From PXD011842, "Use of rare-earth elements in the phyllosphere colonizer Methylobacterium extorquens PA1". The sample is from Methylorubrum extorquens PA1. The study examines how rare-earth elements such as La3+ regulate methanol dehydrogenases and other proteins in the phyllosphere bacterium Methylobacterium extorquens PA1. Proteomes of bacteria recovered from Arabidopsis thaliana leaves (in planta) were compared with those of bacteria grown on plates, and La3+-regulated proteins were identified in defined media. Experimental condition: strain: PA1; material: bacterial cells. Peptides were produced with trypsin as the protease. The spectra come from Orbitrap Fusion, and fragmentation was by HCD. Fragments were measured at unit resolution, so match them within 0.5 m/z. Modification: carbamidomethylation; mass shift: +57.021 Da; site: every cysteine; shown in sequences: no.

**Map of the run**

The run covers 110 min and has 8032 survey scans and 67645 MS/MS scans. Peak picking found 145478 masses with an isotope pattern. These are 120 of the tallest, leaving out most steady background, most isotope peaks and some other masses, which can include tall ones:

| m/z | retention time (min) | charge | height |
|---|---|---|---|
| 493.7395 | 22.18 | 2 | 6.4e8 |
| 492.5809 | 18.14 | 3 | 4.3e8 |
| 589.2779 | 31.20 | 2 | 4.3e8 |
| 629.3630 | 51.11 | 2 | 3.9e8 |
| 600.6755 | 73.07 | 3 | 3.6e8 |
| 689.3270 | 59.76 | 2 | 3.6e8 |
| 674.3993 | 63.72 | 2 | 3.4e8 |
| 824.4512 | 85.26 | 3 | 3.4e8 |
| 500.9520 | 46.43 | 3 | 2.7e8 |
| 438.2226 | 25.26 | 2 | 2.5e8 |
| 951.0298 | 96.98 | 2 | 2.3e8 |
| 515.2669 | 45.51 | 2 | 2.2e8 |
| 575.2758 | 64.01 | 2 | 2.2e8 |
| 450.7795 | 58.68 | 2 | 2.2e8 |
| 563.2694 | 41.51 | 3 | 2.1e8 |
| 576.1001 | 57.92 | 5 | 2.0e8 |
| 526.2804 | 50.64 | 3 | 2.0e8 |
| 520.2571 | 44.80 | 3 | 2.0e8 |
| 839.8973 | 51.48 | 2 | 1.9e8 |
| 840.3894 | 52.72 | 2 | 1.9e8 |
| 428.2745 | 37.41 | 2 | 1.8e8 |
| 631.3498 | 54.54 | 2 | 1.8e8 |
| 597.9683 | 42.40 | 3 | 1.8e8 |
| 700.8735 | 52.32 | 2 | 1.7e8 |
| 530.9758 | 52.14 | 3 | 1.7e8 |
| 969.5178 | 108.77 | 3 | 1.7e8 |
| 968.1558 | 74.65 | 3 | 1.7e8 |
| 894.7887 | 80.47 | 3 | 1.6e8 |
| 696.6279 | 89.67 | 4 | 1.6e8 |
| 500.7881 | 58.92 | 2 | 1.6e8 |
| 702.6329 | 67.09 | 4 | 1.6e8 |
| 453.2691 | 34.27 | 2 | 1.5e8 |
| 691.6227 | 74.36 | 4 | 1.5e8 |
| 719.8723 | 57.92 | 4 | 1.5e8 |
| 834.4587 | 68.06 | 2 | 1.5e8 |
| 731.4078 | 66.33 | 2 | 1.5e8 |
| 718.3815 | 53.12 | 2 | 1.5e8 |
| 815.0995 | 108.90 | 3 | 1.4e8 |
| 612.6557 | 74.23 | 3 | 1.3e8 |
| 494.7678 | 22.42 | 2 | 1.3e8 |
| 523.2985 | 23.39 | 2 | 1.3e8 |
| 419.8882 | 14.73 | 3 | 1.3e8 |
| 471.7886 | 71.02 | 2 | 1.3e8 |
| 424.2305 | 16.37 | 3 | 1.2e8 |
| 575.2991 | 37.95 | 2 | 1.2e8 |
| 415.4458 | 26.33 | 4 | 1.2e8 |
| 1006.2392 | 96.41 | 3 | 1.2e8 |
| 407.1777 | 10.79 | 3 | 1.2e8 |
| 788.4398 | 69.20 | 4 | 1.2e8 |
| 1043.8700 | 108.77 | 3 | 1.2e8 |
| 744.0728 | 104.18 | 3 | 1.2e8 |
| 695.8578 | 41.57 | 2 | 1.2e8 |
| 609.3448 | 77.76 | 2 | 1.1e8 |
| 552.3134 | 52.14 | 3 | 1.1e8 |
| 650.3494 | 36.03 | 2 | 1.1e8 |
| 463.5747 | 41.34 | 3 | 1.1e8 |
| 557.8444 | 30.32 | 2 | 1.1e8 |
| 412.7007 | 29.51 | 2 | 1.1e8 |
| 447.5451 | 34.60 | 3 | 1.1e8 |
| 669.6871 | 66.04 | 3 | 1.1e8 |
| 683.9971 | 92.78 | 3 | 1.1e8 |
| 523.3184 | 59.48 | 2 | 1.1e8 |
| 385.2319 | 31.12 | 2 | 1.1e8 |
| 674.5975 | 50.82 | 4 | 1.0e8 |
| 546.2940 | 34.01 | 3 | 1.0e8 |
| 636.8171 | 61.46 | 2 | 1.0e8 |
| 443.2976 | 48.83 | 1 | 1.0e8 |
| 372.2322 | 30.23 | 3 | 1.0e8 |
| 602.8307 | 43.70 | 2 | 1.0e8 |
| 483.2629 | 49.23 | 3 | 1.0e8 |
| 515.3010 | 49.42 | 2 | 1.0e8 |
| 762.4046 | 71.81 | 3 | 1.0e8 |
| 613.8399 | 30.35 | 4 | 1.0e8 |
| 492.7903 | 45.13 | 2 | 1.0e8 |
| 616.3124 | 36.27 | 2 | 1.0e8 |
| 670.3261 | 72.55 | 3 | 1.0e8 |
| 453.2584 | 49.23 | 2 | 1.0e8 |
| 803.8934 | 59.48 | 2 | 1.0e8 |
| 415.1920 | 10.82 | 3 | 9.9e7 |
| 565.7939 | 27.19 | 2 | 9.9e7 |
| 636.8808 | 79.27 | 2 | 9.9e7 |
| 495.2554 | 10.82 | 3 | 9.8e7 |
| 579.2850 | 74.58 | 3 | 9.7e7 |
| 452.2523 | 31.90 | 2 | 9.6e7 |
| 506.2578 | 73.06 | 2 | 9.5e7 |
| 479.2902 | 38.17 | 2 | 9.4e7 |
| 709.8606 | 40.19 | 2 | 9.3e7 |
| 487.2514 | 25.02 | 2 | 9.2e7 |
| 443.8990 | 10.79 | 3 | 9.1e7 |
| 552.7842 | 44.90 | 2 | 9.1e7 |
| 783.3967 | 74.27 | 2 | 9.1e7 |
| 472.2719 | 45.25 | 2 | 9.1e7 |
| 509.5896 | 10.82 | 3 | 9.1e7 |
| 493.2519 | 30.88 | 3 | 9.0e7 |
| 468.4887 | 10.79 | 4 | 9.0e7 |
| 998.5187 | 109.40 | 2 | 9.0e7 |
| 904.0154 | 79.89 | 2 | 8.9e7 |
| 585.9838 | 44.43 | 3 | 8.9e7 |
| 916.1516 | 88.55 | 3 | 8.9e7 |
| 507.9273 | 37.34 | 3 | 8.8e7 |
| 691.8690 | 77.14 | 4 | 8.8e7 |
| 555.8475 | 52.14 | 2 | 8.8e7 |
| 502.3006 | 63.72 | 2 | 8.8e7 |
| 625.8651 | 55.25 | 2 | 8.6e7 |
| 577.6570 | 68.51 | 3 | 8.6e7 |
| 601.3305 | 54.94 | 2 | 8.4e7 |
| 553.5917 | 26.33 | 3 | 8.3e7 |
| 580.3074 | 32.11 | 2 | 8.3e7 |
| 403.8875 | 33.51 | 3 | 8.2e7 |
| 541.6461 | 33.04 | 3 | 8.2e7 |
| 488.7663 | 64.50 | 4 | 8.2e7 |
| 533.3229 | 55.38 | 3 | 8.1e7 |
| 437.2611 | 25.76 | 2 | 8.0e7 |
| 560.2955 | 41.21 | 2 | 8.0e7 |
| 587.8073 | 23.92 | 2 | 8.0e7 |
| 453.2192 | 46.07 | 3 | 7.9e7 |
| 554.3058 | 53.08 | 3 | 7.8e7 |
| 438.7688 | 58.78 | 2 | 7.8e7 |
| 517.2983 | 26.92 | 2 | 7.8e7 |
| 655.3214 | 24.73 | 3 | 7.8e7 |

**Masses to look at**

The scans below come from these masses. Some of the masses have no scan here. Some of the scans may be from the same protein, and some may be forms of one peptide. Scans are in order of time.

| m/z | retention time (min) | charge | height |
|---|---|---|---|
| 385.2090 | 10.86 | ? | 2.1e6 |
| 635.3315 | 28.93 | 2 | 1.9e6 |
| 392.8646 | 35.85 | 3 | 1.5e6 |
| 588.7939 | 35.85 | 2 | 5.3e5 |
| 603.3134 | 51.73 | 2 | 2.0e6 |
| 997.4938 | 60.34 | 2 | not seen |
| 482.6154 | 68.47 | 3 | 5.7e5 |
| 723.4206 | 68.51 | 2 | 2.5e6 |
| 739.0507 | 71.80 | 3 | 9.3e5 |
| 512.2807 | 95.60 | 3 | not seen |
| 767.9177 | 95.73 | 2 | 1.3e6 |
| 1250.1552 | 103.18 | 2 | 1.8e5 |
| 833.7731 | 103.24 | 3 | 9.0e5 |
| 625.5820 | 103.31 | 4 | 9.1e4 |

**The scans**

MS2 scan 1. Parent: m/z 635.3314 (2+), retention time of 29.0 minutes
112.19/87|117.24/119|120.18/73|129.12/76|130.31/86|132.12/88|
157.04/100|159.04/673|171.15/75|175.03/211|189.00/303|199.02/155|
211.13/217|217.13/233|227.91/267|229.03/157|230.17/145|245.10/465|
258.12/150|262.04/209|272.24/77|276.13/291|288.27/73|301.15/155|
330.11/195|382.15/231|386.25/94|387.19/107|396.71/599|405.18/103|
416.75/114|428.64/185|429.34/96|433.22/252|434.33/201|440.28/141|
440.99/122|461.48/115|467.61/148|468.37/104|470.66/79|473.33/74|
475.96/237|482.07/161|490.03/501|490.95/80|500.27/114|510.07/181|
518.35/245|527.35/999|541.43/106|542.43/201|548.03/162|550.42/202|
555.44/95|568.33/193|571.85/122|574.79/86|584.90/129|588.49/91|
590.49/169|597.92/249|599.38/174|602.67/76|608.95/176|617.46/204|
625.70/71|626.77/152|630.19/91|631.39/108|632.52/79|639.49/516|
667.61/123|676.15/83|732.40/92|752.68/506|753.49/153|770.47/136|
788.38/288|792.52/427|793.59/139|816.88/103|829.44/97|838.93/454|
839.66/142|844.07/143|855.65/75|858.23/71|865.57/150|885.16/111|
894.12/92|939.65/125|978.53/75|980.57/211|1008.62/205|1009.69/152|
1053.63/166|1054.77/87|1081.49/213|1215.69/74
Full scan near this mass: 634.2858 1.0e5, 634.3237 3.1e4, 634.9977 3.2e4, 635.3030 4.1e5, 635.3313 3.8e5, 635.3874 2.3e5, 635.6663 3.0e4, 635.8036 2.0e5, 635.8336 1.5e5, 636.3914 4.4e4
Likeliest peptide: STTDLLAQHAGR (secure, 99%)
Ions assigned:
| m/z | ion |
|---|---|
| 171.15 | b2-H2O |
| 175.03 | y1 |
| 189.00 | b2 |
| 262.04 | a3 |
| 272.24 | b3-H2O |
| 387.19 | b4-H2O |
| 405.18 | b4 |
| 440.28 | y4 |
| 500.27 | b5-H2O |
| 518.35 | b5 |
| 541.43 | y10++ |
| 568.33 | y5 |
| 631.39 | b6 |
| 639.49 | y6 |
| 752.68 | y7 |
| 753.49 | y7 13C |
| 865.57 | y8 |
| 980.57 | y9 |
| 1081.49 | y10 |

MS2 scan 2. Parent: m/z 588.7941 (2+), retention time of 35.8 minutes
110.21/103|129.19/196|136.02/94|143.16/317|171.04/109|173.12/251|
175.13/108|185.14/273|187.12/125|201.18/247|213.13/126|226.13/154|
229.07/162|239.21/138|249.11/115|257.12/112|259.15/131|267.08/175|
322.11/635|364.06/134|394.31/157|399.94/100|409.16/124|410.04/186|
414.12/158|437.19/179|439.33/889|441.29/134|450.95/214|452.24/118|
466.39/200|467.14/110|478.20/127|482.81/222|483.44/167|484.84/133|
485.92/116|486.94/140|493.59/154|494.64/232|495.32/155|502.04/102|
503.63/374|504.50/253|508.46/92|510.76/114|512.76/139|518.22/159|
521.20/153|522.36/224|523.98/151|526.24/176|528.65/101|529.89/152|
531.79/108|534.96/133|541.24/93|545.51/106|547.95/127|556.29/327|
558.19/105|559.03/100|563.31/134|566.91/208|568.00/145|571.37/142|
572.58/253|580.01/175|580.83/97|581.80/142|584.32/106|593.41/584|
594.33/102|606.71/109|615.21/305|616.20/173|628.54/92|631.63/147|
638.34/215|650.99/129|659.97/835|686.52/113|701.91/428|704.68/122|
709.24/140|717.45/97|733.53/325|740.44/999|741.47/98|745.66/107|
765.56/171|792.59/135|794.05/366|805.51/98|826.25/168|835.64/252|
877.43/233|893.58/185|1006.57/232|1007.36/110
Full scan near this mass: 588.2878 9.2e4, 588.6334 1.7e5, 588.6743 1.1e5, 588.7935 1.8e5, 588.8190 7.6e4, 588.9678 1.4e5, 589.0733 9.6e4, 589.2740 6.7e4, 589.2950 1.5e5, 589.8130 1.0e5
Likeliest peptide: AVEHFAAEFR (secure, 99%)
Ions assigned:
| m/z | ion |
|---|---|
| 110.21 | imm H |
| 143.16 | a2 |
| 175.13 | y1 |
| 322.11 | y2 |
| 437.19 | b4 |
| 439.33 | y7++ |
| 503.63 | y8++ |
| 522.36 | y4 |
| 580.01 | prec-H2O++ |
| 584.32 | b5 |
| 593.41 | y5 |
| 594.33 | y5 13C |
| 740.44 | y6 |
| 741.47 | y6 13C |
| 877.43 | y7 |
| 1006.57 | y8 |

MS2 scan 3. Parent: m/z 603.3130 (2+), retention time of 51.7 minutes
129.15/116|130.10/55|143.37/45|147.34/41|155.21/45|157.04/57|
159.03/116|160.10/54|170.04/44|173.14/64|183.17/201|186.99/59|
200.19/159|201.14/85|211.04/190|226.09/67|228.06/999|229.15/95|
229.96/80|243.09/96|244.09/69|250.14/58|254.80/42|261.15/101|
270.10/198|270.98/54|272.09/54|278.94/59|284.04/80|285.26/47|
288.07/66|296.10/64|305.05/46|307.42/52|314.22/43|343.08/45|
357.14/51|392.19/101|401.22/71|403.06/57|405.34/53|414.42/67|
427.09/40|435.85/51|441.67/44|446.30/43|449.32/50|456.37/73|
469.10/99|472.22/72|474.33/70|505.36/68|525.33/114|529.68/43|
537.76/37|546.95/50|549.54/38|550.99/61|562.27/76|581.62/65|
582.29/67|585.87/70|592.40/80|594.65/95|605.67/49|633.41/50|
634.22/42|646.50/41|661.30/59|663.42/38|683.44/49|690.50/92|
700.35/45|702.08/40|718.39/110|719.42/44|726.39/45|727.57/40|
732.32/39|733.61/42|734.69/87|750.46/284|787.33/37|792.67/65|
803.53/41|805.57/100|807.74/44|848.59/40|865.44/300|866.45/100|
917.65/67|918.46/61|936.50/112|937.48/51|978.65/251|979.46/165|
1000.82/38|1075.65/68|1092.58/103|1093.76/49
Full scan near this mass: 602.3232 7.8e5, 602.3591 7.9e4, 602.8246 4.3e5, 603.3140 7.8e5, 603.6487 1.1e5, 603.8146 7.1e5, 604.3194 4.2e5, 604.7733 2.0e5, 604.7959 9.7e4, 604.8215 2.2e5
Likeliest peptide: INIDSASLMNK (secure, 99%)
Ions assigned:
| m/z | ion |
|---|---|
| 129.15 | y1-H2O |
| 200.19 | a2 |
| 211.04 | b2-NH3 |
| 228.06 | b2 |
| 243.09 | y2-H2O |
| 261.15 | y2 |
| 392.19 | y3 |
| 456.37 | b4 |
| 505.36 | y4 |
| 525.33 | b5-H2O |
| 592.40 | y5 |
| 594.65 | prec-H2O++ |
| 663.42 | y6 |
| 683.44 | b7-H2O |
| 750.46 | y7 |
| 865.44 | y8 |
| 866.45 | y8 13C |
| 978.65 | y9 |
| 979.46 | y9 13C |
| 1092.58 | y10 |
| 1093.76 | y10 13C |

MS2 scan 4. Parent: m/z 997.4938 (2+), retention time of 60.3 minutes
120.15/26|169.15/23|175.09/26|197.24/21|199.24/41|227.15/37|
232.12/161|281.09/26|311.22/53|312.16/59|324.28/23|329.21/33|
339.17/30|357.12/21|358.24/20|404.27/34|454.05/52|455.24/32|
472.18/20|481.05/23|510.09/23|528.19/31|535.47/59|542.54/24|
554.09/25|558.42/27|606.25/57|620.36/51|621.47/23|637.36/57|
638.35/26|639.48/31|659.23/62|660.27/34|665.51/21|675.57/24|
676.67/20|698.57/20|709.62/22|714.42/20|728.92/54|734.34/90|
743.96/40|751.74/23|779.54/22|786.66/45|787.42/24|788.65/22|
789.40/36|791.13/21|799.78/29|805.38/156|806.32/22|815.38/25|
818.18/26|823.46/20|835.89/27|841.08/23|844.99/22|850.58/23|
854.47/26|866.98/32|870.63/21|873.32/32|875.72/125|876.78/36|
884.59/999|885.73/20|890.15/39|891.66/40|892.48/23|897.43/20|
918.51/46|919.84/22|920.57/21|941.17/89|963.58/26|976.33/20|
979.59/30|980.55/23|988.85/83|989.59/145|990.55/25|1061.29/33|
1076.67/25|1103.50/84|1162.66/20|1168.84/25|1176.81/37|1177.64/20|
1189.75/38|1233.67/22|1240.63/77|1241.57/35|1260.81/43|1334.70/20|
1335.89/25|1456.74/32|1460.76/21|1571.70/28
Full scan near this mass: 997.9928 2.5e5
Likeliest peptide: ILPVDSEHNALAQAMGDGR (secure, 99%)
Ions assigned:
| m/z | ion |
|---|---|
| 175.09 | y1 |
| 199.24 | a2 |
| 227.15 | b2 |
| 232.12 | y2 |
| 324.28 | b3 |
| 329.21 | y3-H2O |
| 404.27 | y4 |
| 535.47 | y5 |
| 606.25 | y6 |
| 734.34 | y7 |
| 805.38 | y8 |
| 806.32 | y8 13C |
| 875.72 | y17-H2O++ |
| 884.59 | y17++ |
| 891.66 | b8 |
| 892.48 | b8 13C |
| 918.51 | y9 |
| 941.17 | y18++ |
| 988.85 | prec-H2O++ |
| 989.59 | y10 |
| 990.55 | y10 13C |
| 1076.67 | b10 |
| 1103.50 | y11 |
| 1189.75 | b11 |
| 1240.63 | y12 |
| 1241.57 | y12 13C |
| 1260.81 | b12 |
| 1456.74 | y14 |
| 1571.70 | y15 |

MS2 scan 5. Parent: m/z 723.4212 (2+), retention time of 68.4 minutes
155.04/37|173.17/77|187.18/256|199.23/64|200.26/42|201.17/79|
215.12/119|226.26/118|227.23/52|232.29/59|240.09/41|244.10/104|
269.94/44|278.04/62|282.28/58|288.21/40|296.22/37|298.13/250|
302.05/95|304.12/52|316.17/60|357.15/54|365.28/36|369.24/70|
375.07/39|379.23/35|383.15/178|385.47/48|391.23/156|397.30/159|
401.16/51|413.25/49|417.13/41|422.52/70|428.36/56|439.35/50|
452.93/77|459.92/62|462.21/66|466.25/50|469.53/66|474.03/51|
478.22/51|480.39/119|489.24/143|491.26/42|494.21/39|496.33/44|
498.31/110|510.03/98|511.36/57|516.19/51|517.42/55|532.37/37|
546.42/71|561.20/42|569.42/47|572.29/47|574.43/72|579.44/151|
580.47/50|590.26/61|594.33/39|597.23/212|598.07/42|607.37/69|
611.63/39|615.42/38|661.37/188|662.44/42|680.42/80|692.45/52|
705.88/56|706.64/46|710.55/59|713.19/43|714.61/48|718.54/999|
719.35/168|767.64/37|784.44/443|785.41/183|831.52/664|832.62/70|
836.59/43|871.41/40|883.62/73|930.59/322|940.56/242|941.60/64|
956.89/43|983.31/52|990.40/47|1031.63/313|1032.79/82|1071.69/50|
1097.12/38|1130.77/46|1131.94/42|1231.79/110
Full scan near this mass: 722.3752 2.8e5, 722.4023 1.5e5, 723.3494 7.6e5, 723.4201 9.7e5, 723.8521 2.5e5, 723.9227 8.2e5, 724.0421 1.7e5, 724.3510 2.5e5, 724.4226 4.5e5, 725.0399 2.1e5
Likeliest peptide: TLTVTVLGATGSIGR (secure, 99%)
Ions assigned:
| m/z | ion |
|---|---|
| 187.18 | a2 |
| 215.12 | b2 |
| 232.29 | y2 |
| 288.21 | a3 |
| 298.13 | b3-H2O |
| 316.17 | b3 |
| 397.30 | b4-H2O |
| 489.24 | y5 |
| 498.31 | b5-H2O |
| 590.26 | y6 |
| 597.23 | b6-H2O |
| 598.07 | b6-H2O 13C |
| 615.42 | b6 |
| 661.37 | y7 |
| 662.44 | y7 13C |
| 710.55 | b7-H2O |
| 718.54 | y8 |
| 719.35 | y8 13C |
| 767.64 | b8-H2O |
| 831.52 | y9 |
| 832.62 | y9 13C |
| 930.59 | y10 |
| 1031.63 | y11 |
| 1032.79 | y11 13C |
| 1130.77 | y12 |
| 1131.94 | y12 13C |
| 1231.79 | y13 |

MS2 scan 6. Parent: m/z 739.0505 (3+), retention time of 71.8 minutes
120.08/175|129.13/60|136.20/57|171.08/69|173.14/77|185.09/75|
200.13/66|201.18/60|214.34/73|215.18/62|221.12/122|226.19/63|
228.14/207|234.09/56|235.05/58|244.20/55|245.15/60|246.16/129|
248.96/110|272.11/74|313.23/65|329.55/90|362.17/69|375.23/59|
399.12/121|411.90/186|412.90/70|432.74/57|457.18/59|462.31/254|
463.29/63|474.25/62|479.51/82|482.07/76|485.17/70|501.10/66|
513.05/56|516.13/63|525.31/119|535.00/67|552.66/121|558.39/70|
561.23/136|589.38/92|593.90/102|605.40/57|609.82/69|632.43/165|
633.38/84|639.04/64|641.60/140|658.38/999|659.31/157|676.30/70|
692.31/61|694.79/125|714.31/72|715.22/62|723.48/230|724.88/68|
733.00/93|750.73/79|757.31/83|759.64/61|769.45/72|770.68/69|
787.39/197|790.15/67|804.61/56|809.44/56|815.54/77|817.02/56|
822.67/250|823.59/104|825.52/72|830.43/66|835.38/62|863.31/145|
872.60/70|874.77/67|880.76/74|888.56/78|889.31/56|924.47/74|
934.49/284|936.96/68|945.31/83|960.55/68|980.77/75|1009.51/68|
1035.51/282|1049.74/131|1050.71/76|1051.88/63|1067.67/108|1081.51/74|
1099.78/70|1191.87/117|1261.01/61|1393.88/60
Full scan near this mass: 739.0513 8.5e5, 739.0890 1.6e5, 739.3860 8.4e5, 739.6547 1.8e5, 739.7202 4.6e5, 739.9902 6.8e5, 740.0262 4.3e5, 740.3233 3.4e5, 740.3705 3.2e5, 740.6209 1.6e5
Likeliest peptide: GRPLDLAVTGSLTFEPADEAR (secure, 99%)
Ions assigned:
| m/z | ion |
|---|---|
| 120.08 | imm F |
| 228.14 | y2-H2O |
| 246.16 | y2 |
| 375.23 | y3 |
| 411.90 | b8++ |
| 462.31 | b9++ |
| 525.31 | b11-H2O++ |
| 561.23 | y5 |
| 632.43 | b13-H2O++ |
| 641.60 | b13++ |
| 658.38 | y6 |
| 659.31 | y6 13C |
| 723.48 | b7 |
| 769.45 | y7-H2O |
| 787.39 | y7 |
| 804.61 | b8-H2O |
| 822.67 | b8 |
| 823.59 | b8 13C |
| 934.49 | y8 |
| 1035.51 | y9 |
| 1067.67 | b11 |

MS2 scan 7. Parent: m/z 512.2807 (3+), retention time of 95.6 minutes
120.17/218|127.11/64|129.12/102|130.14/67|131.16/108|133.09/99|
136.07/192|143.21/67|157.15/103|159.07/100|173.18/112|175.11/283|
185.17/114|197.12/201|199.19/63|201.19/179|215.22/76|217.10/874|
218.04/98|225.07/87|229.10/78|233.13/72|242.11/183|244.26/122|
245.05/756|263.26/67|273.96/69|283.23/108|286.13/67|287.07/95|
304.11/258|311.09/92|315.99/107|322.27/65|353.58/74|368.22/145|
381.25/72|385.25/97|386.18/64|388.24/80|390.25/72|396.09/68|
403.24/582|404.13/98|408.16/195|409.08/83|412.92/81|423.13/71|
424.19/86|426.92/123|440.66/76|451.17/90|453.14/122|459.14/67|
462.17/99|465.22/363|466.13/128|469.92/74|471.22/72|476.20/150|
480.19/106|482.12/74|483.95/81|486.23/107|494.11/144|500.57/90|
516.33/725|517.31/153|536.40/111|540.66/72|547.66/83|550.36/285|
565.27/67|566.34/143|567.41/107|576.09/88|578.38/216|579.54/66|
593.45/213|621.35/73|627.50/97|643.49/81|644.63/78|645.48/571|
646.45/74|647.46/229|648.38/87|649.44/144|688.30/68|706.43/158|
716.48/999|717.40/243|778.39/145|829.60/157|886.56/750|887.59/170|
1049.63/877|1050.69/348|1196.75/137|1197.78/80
Likeliest peptide: GAIPFYGIAELVER (secure, 99%)
Ions assigned:
| m/z | ion |
|---|---|
| 120.17 | imm F |
| 129.12 | b2 |
| 136.07 | imm Y |
| 157.15 | y1-H2O |
| 175.11 | y1 |
| 242.11 | b3 |
| 286.13 | y2-H2O |
| 304.11 | y2 |
| 385.25 | y3-H2O |
| 403.24 | y3 |
| 404.13 | y3 13C |
| 486.23 | b5 |
| 516.33 | y4 |
| 517.31 | y4 13C |
| 621.35 | a6 |
| 645.48 | y5 |
| 646.45 | y5 13C |
| 647.46 | y11++ |
| 649.44 | b6 |
| 688.30 | b7-H2O |
| 706.43 | b7 |
| 716.48 | y6 |
| 717.40 | y6 13C |
| 829.60 | y7 |
| 886.56 | y8 |
| 887.59 | y8 13C |
| 1049.63 | y9 |
| 1050.69 | y9 13C |
| 1196.75 | y10 |
| 1197.78 | y10 13C |

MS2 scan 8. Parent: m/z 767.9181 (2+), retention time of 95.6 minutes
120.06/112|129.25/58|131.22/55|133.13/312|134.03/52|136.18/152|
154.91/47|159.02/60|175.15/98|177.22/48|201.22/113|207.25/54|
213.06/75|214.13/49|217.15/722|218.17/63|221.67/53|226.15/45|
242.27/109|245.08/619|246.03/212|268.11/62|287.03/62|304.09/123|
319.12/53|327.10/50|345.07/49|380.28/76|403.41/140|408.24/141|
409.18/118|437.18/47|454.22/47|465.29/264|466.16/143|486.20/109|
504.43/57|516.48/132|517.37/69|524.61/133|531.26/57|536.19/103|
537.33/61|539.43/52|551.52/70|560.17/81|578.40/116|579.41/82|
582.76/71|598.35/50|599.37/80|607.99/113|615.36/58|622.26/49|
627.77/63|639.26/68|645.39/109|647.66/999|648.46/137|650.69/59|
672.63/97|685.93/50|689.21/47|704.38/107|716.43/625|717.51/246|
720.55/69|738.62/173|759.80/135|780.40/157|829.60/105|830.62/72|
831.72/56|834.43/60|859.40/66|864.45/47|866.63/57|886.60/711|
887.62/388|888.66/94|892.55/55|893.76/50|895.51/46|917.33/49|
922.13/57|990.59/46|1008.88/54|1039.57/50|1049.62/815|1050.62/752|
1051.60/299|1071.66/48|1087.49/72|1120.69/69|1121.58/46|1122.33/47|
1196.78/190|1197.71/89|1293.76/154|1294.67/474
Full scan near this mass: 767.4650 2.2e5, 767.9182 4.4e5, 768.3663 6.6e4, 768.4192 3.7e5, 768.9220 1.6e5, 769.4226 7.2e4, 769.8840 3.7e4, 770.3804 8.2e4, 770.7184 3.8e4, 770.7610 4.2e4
The same neutral mass as scan 7, in a different charge state and at about the same time. Recurring here: scan 7's y4, y5, y6, y7, y8, y9, y10 and y11++.
Likeliest peptide: GAIPFYGIAELVER (secure, 99%)
Ions assigned:
| m/z | ion |
|---|---|
| 120.06 | imm F |
| 129.25 | b2 |
| 136.18 | imm Y |
| 175.15 | y1 |
| 242.27 | b3 |
| 304.09 | y2 |
| 403.41 | y3 |
| 486.20 | b5 |
| 516.48 | y4 |
| 645.39 | y5 |
| 647.66 | y11++ |
| 716.43 | y6 |
| 717.51 | y6 13C |
| 829.60 | y7 |
| 830.62 | y7 13C |
| 886.60 | y8 |
| 887.62 | y8 13C |
| 1049.62 | y9 |
| 1196.78 | y10 |
| 1197.71 | y10 13C |
| 1293.76 | y11 |

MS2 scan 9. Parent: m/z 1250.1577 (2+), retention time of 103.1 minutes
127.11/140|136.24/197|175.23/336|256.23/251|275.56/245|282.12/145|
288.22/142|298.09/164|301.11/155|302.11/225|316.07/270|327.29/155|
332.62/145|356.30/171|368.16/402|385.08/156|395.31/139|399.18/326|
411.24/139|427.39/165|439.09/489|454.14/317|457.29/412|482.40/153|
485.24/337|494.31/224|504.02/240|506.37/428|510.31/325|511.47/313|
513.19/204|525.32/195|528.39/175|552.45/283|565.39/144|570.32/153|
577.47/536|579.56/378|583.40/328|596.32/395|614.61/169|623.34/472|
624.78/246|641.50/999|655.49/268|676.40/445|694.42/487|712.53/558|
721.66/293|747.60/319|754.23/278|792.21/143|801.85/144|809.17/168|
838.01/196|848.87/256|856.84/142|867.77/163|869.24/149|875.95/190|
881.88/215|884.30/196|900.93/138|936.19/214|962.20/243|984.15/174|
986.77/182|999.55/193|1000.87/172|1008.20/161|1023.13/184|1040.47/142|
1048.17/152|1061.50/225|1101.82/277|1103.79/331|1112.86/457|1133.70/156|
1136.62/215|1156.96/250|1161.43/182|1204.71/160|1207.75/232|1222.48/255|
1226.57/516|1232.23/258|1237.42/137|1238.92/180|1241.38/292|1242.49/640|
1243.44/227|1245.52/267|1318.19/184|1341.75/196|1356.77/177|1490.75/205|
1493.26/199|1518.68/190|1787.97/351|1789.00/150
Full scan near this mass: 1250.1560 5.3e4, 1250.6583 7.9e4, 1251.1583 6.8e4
Likeliest peptide: AALAEGGAAPTVMNAANEIAVAAFIR (secure, 99%)
Ions assigned:
| m/z | ion |
|---|---|
| 175.23 | y1 |
| 256.23 | b3 |
| 288.22 | y2 |
| 327.29 | b4 |
| 506.37 | y4 |
| 513.19 | b6 |
| 552.45 | b7-H2O |
| 570.32 | b7 |
| 577.47 | y5 |
| 623.34 | b8-H2O |
| 641.50 | b8 |
| 676.40 | y6 |
| 694.42 | b9-H2O |
| 712.53 | b9 |
| 747.60 | y7 |
| 1103.79 | y10 |
| 1241.38 | prec-H2O++ |
| 1341.75 | y13-H2O |
| 1490.75 | y14 |
| 1787.97 | y17 |
| 1789.00 | y17 13C |

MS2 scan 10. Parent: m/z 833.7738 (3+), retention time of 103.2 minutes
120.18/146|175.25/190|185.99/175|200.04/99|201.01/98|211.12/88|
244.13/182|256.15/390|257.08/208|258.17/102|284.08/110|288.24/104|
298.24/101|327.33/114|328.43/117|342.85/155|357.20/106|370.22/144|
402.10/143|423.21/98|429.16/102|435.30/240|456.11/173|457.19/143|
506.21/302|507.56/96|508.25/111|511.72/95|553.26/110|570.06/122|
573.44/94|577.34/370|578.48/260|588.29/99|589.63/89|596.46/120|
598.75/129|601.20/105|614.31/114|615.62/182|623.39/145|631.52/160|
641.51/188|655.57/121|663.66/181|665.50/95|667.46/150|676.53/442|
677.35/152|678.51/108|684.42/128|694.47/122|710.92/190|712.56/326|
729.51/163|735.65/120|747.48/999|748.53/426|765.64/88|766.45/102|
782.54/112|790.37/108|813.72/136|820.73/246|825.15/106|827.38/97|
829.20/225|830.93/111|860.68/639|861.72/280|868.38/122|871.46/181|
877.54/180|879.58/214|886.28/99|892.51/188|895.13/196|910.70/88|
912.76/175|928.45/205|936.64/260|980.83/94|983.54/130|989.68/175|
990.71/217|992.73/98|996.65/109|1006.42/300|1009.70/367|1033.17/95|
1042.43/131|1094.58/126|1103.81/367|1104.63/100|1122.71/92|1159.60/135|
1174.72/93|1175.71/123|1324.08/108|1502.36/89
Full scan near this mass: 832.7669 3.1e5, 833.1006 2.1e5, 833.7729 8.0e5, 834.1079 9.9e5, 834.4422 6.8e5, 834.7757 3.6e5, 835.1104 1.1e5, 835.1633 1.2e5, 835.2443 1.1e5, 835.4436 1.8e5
The same neutral mass as scan 9, in a different charge state and at about the same time. Recurring here: that scan's b9, y1, y2, y4, y5, y6, y7 and y10.
Likeliest peptide: AALAEGGAAPTVMNAANEIAVAAFIR (secure, 99%)
Ions assigned:
| m/z | ion |
|---|---|
| 120.18 | imm F |
| 175.25 | y1 |
| 256.15 | b3 |
| 288.24 | y2 |
| 327.33 | b4 |
| 435.30 | y3 |
| 506.21 | y4 |
| 577.34 | y5 |
| 623.39 | b8-H2O or y12++ |
| 641.51 | b8 |
| 663.66 | b15++ |
| 676.53 | y6 |
| 677.35 | y6 13C |
| 694.47 | b9-H2O |
| 712.56 | b9 |
| 729.51 | y7-H2O |
| 747.48 | y7 |
| 748.53 | y7 13C |
| 820.73 | b18++ |
| 860.68 | y8 |
| 861.72 | y8 13C |
| 892.51 | b11-H2O |
| 910.70 | b11 |
| 912.76 | b20++ |
| 989.68 | y9 |
| 1009.70 | b12 |
| 1033.17 | b23++ |
| 1103.81 | y10 |
| 1104.63 | y10 13C |
| 1122.71 | y23++ or b13-H2O |
| 1174.72 | y11 |

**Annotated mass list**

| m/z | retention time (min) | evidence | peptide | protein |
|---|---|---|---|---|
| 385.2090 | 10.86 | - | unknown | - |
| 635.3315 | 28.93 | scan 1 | STTDLLAQHAGR | dxr |
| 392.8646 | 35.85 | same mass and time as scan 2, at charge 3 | AVEHFAAEFR | dxr |
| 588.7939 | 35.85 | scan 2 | AVEHFAAEFR | dxr |
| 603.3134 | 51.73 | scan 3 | INIDSASLMNK | dxr |
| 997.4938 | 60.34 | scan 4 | ILPVDSEHNALAQAMGDGR | dxr |
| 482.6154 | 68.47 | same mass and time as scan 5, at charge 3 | TLTVTVLGATGSIGR | dxr |
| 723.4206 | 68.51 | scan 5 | TLTVTVLGATGSIGR | dxr |
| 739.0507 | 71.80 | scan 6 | GRPLDLAVTGSLTFEPADEAR | dxr |
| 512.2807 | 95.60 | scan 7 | GAIPFYGIAELVER | dxr |
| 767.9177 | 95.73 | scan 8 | GAIPFYGIAELVER | dxr |
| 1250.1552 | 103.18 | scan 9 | AALAEGGAAPTVMNAANEIAVAAFIR | dxr |
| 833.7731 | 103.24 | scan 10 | AALAEGGAAPTVMNAANEIAVAAFIR | dxr |
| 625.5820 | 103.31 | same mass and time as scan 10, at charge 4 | AALAEGGAAPTVMNAANEIAVAAFIR | dxr |

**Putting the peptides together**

- Scans 1, 2, 3, 4, 5, 6, 7, 8, 9 and 10: 8 peptides of 1-deoxy-D-xylulose 5-phosphate reductoisomerase (dxr, A0A2N9ASX5, Methylorubrum extorquens). These scans cover residues 2-28, 144-162, 206-216, 283-303 and 312-361 of its 392 residues.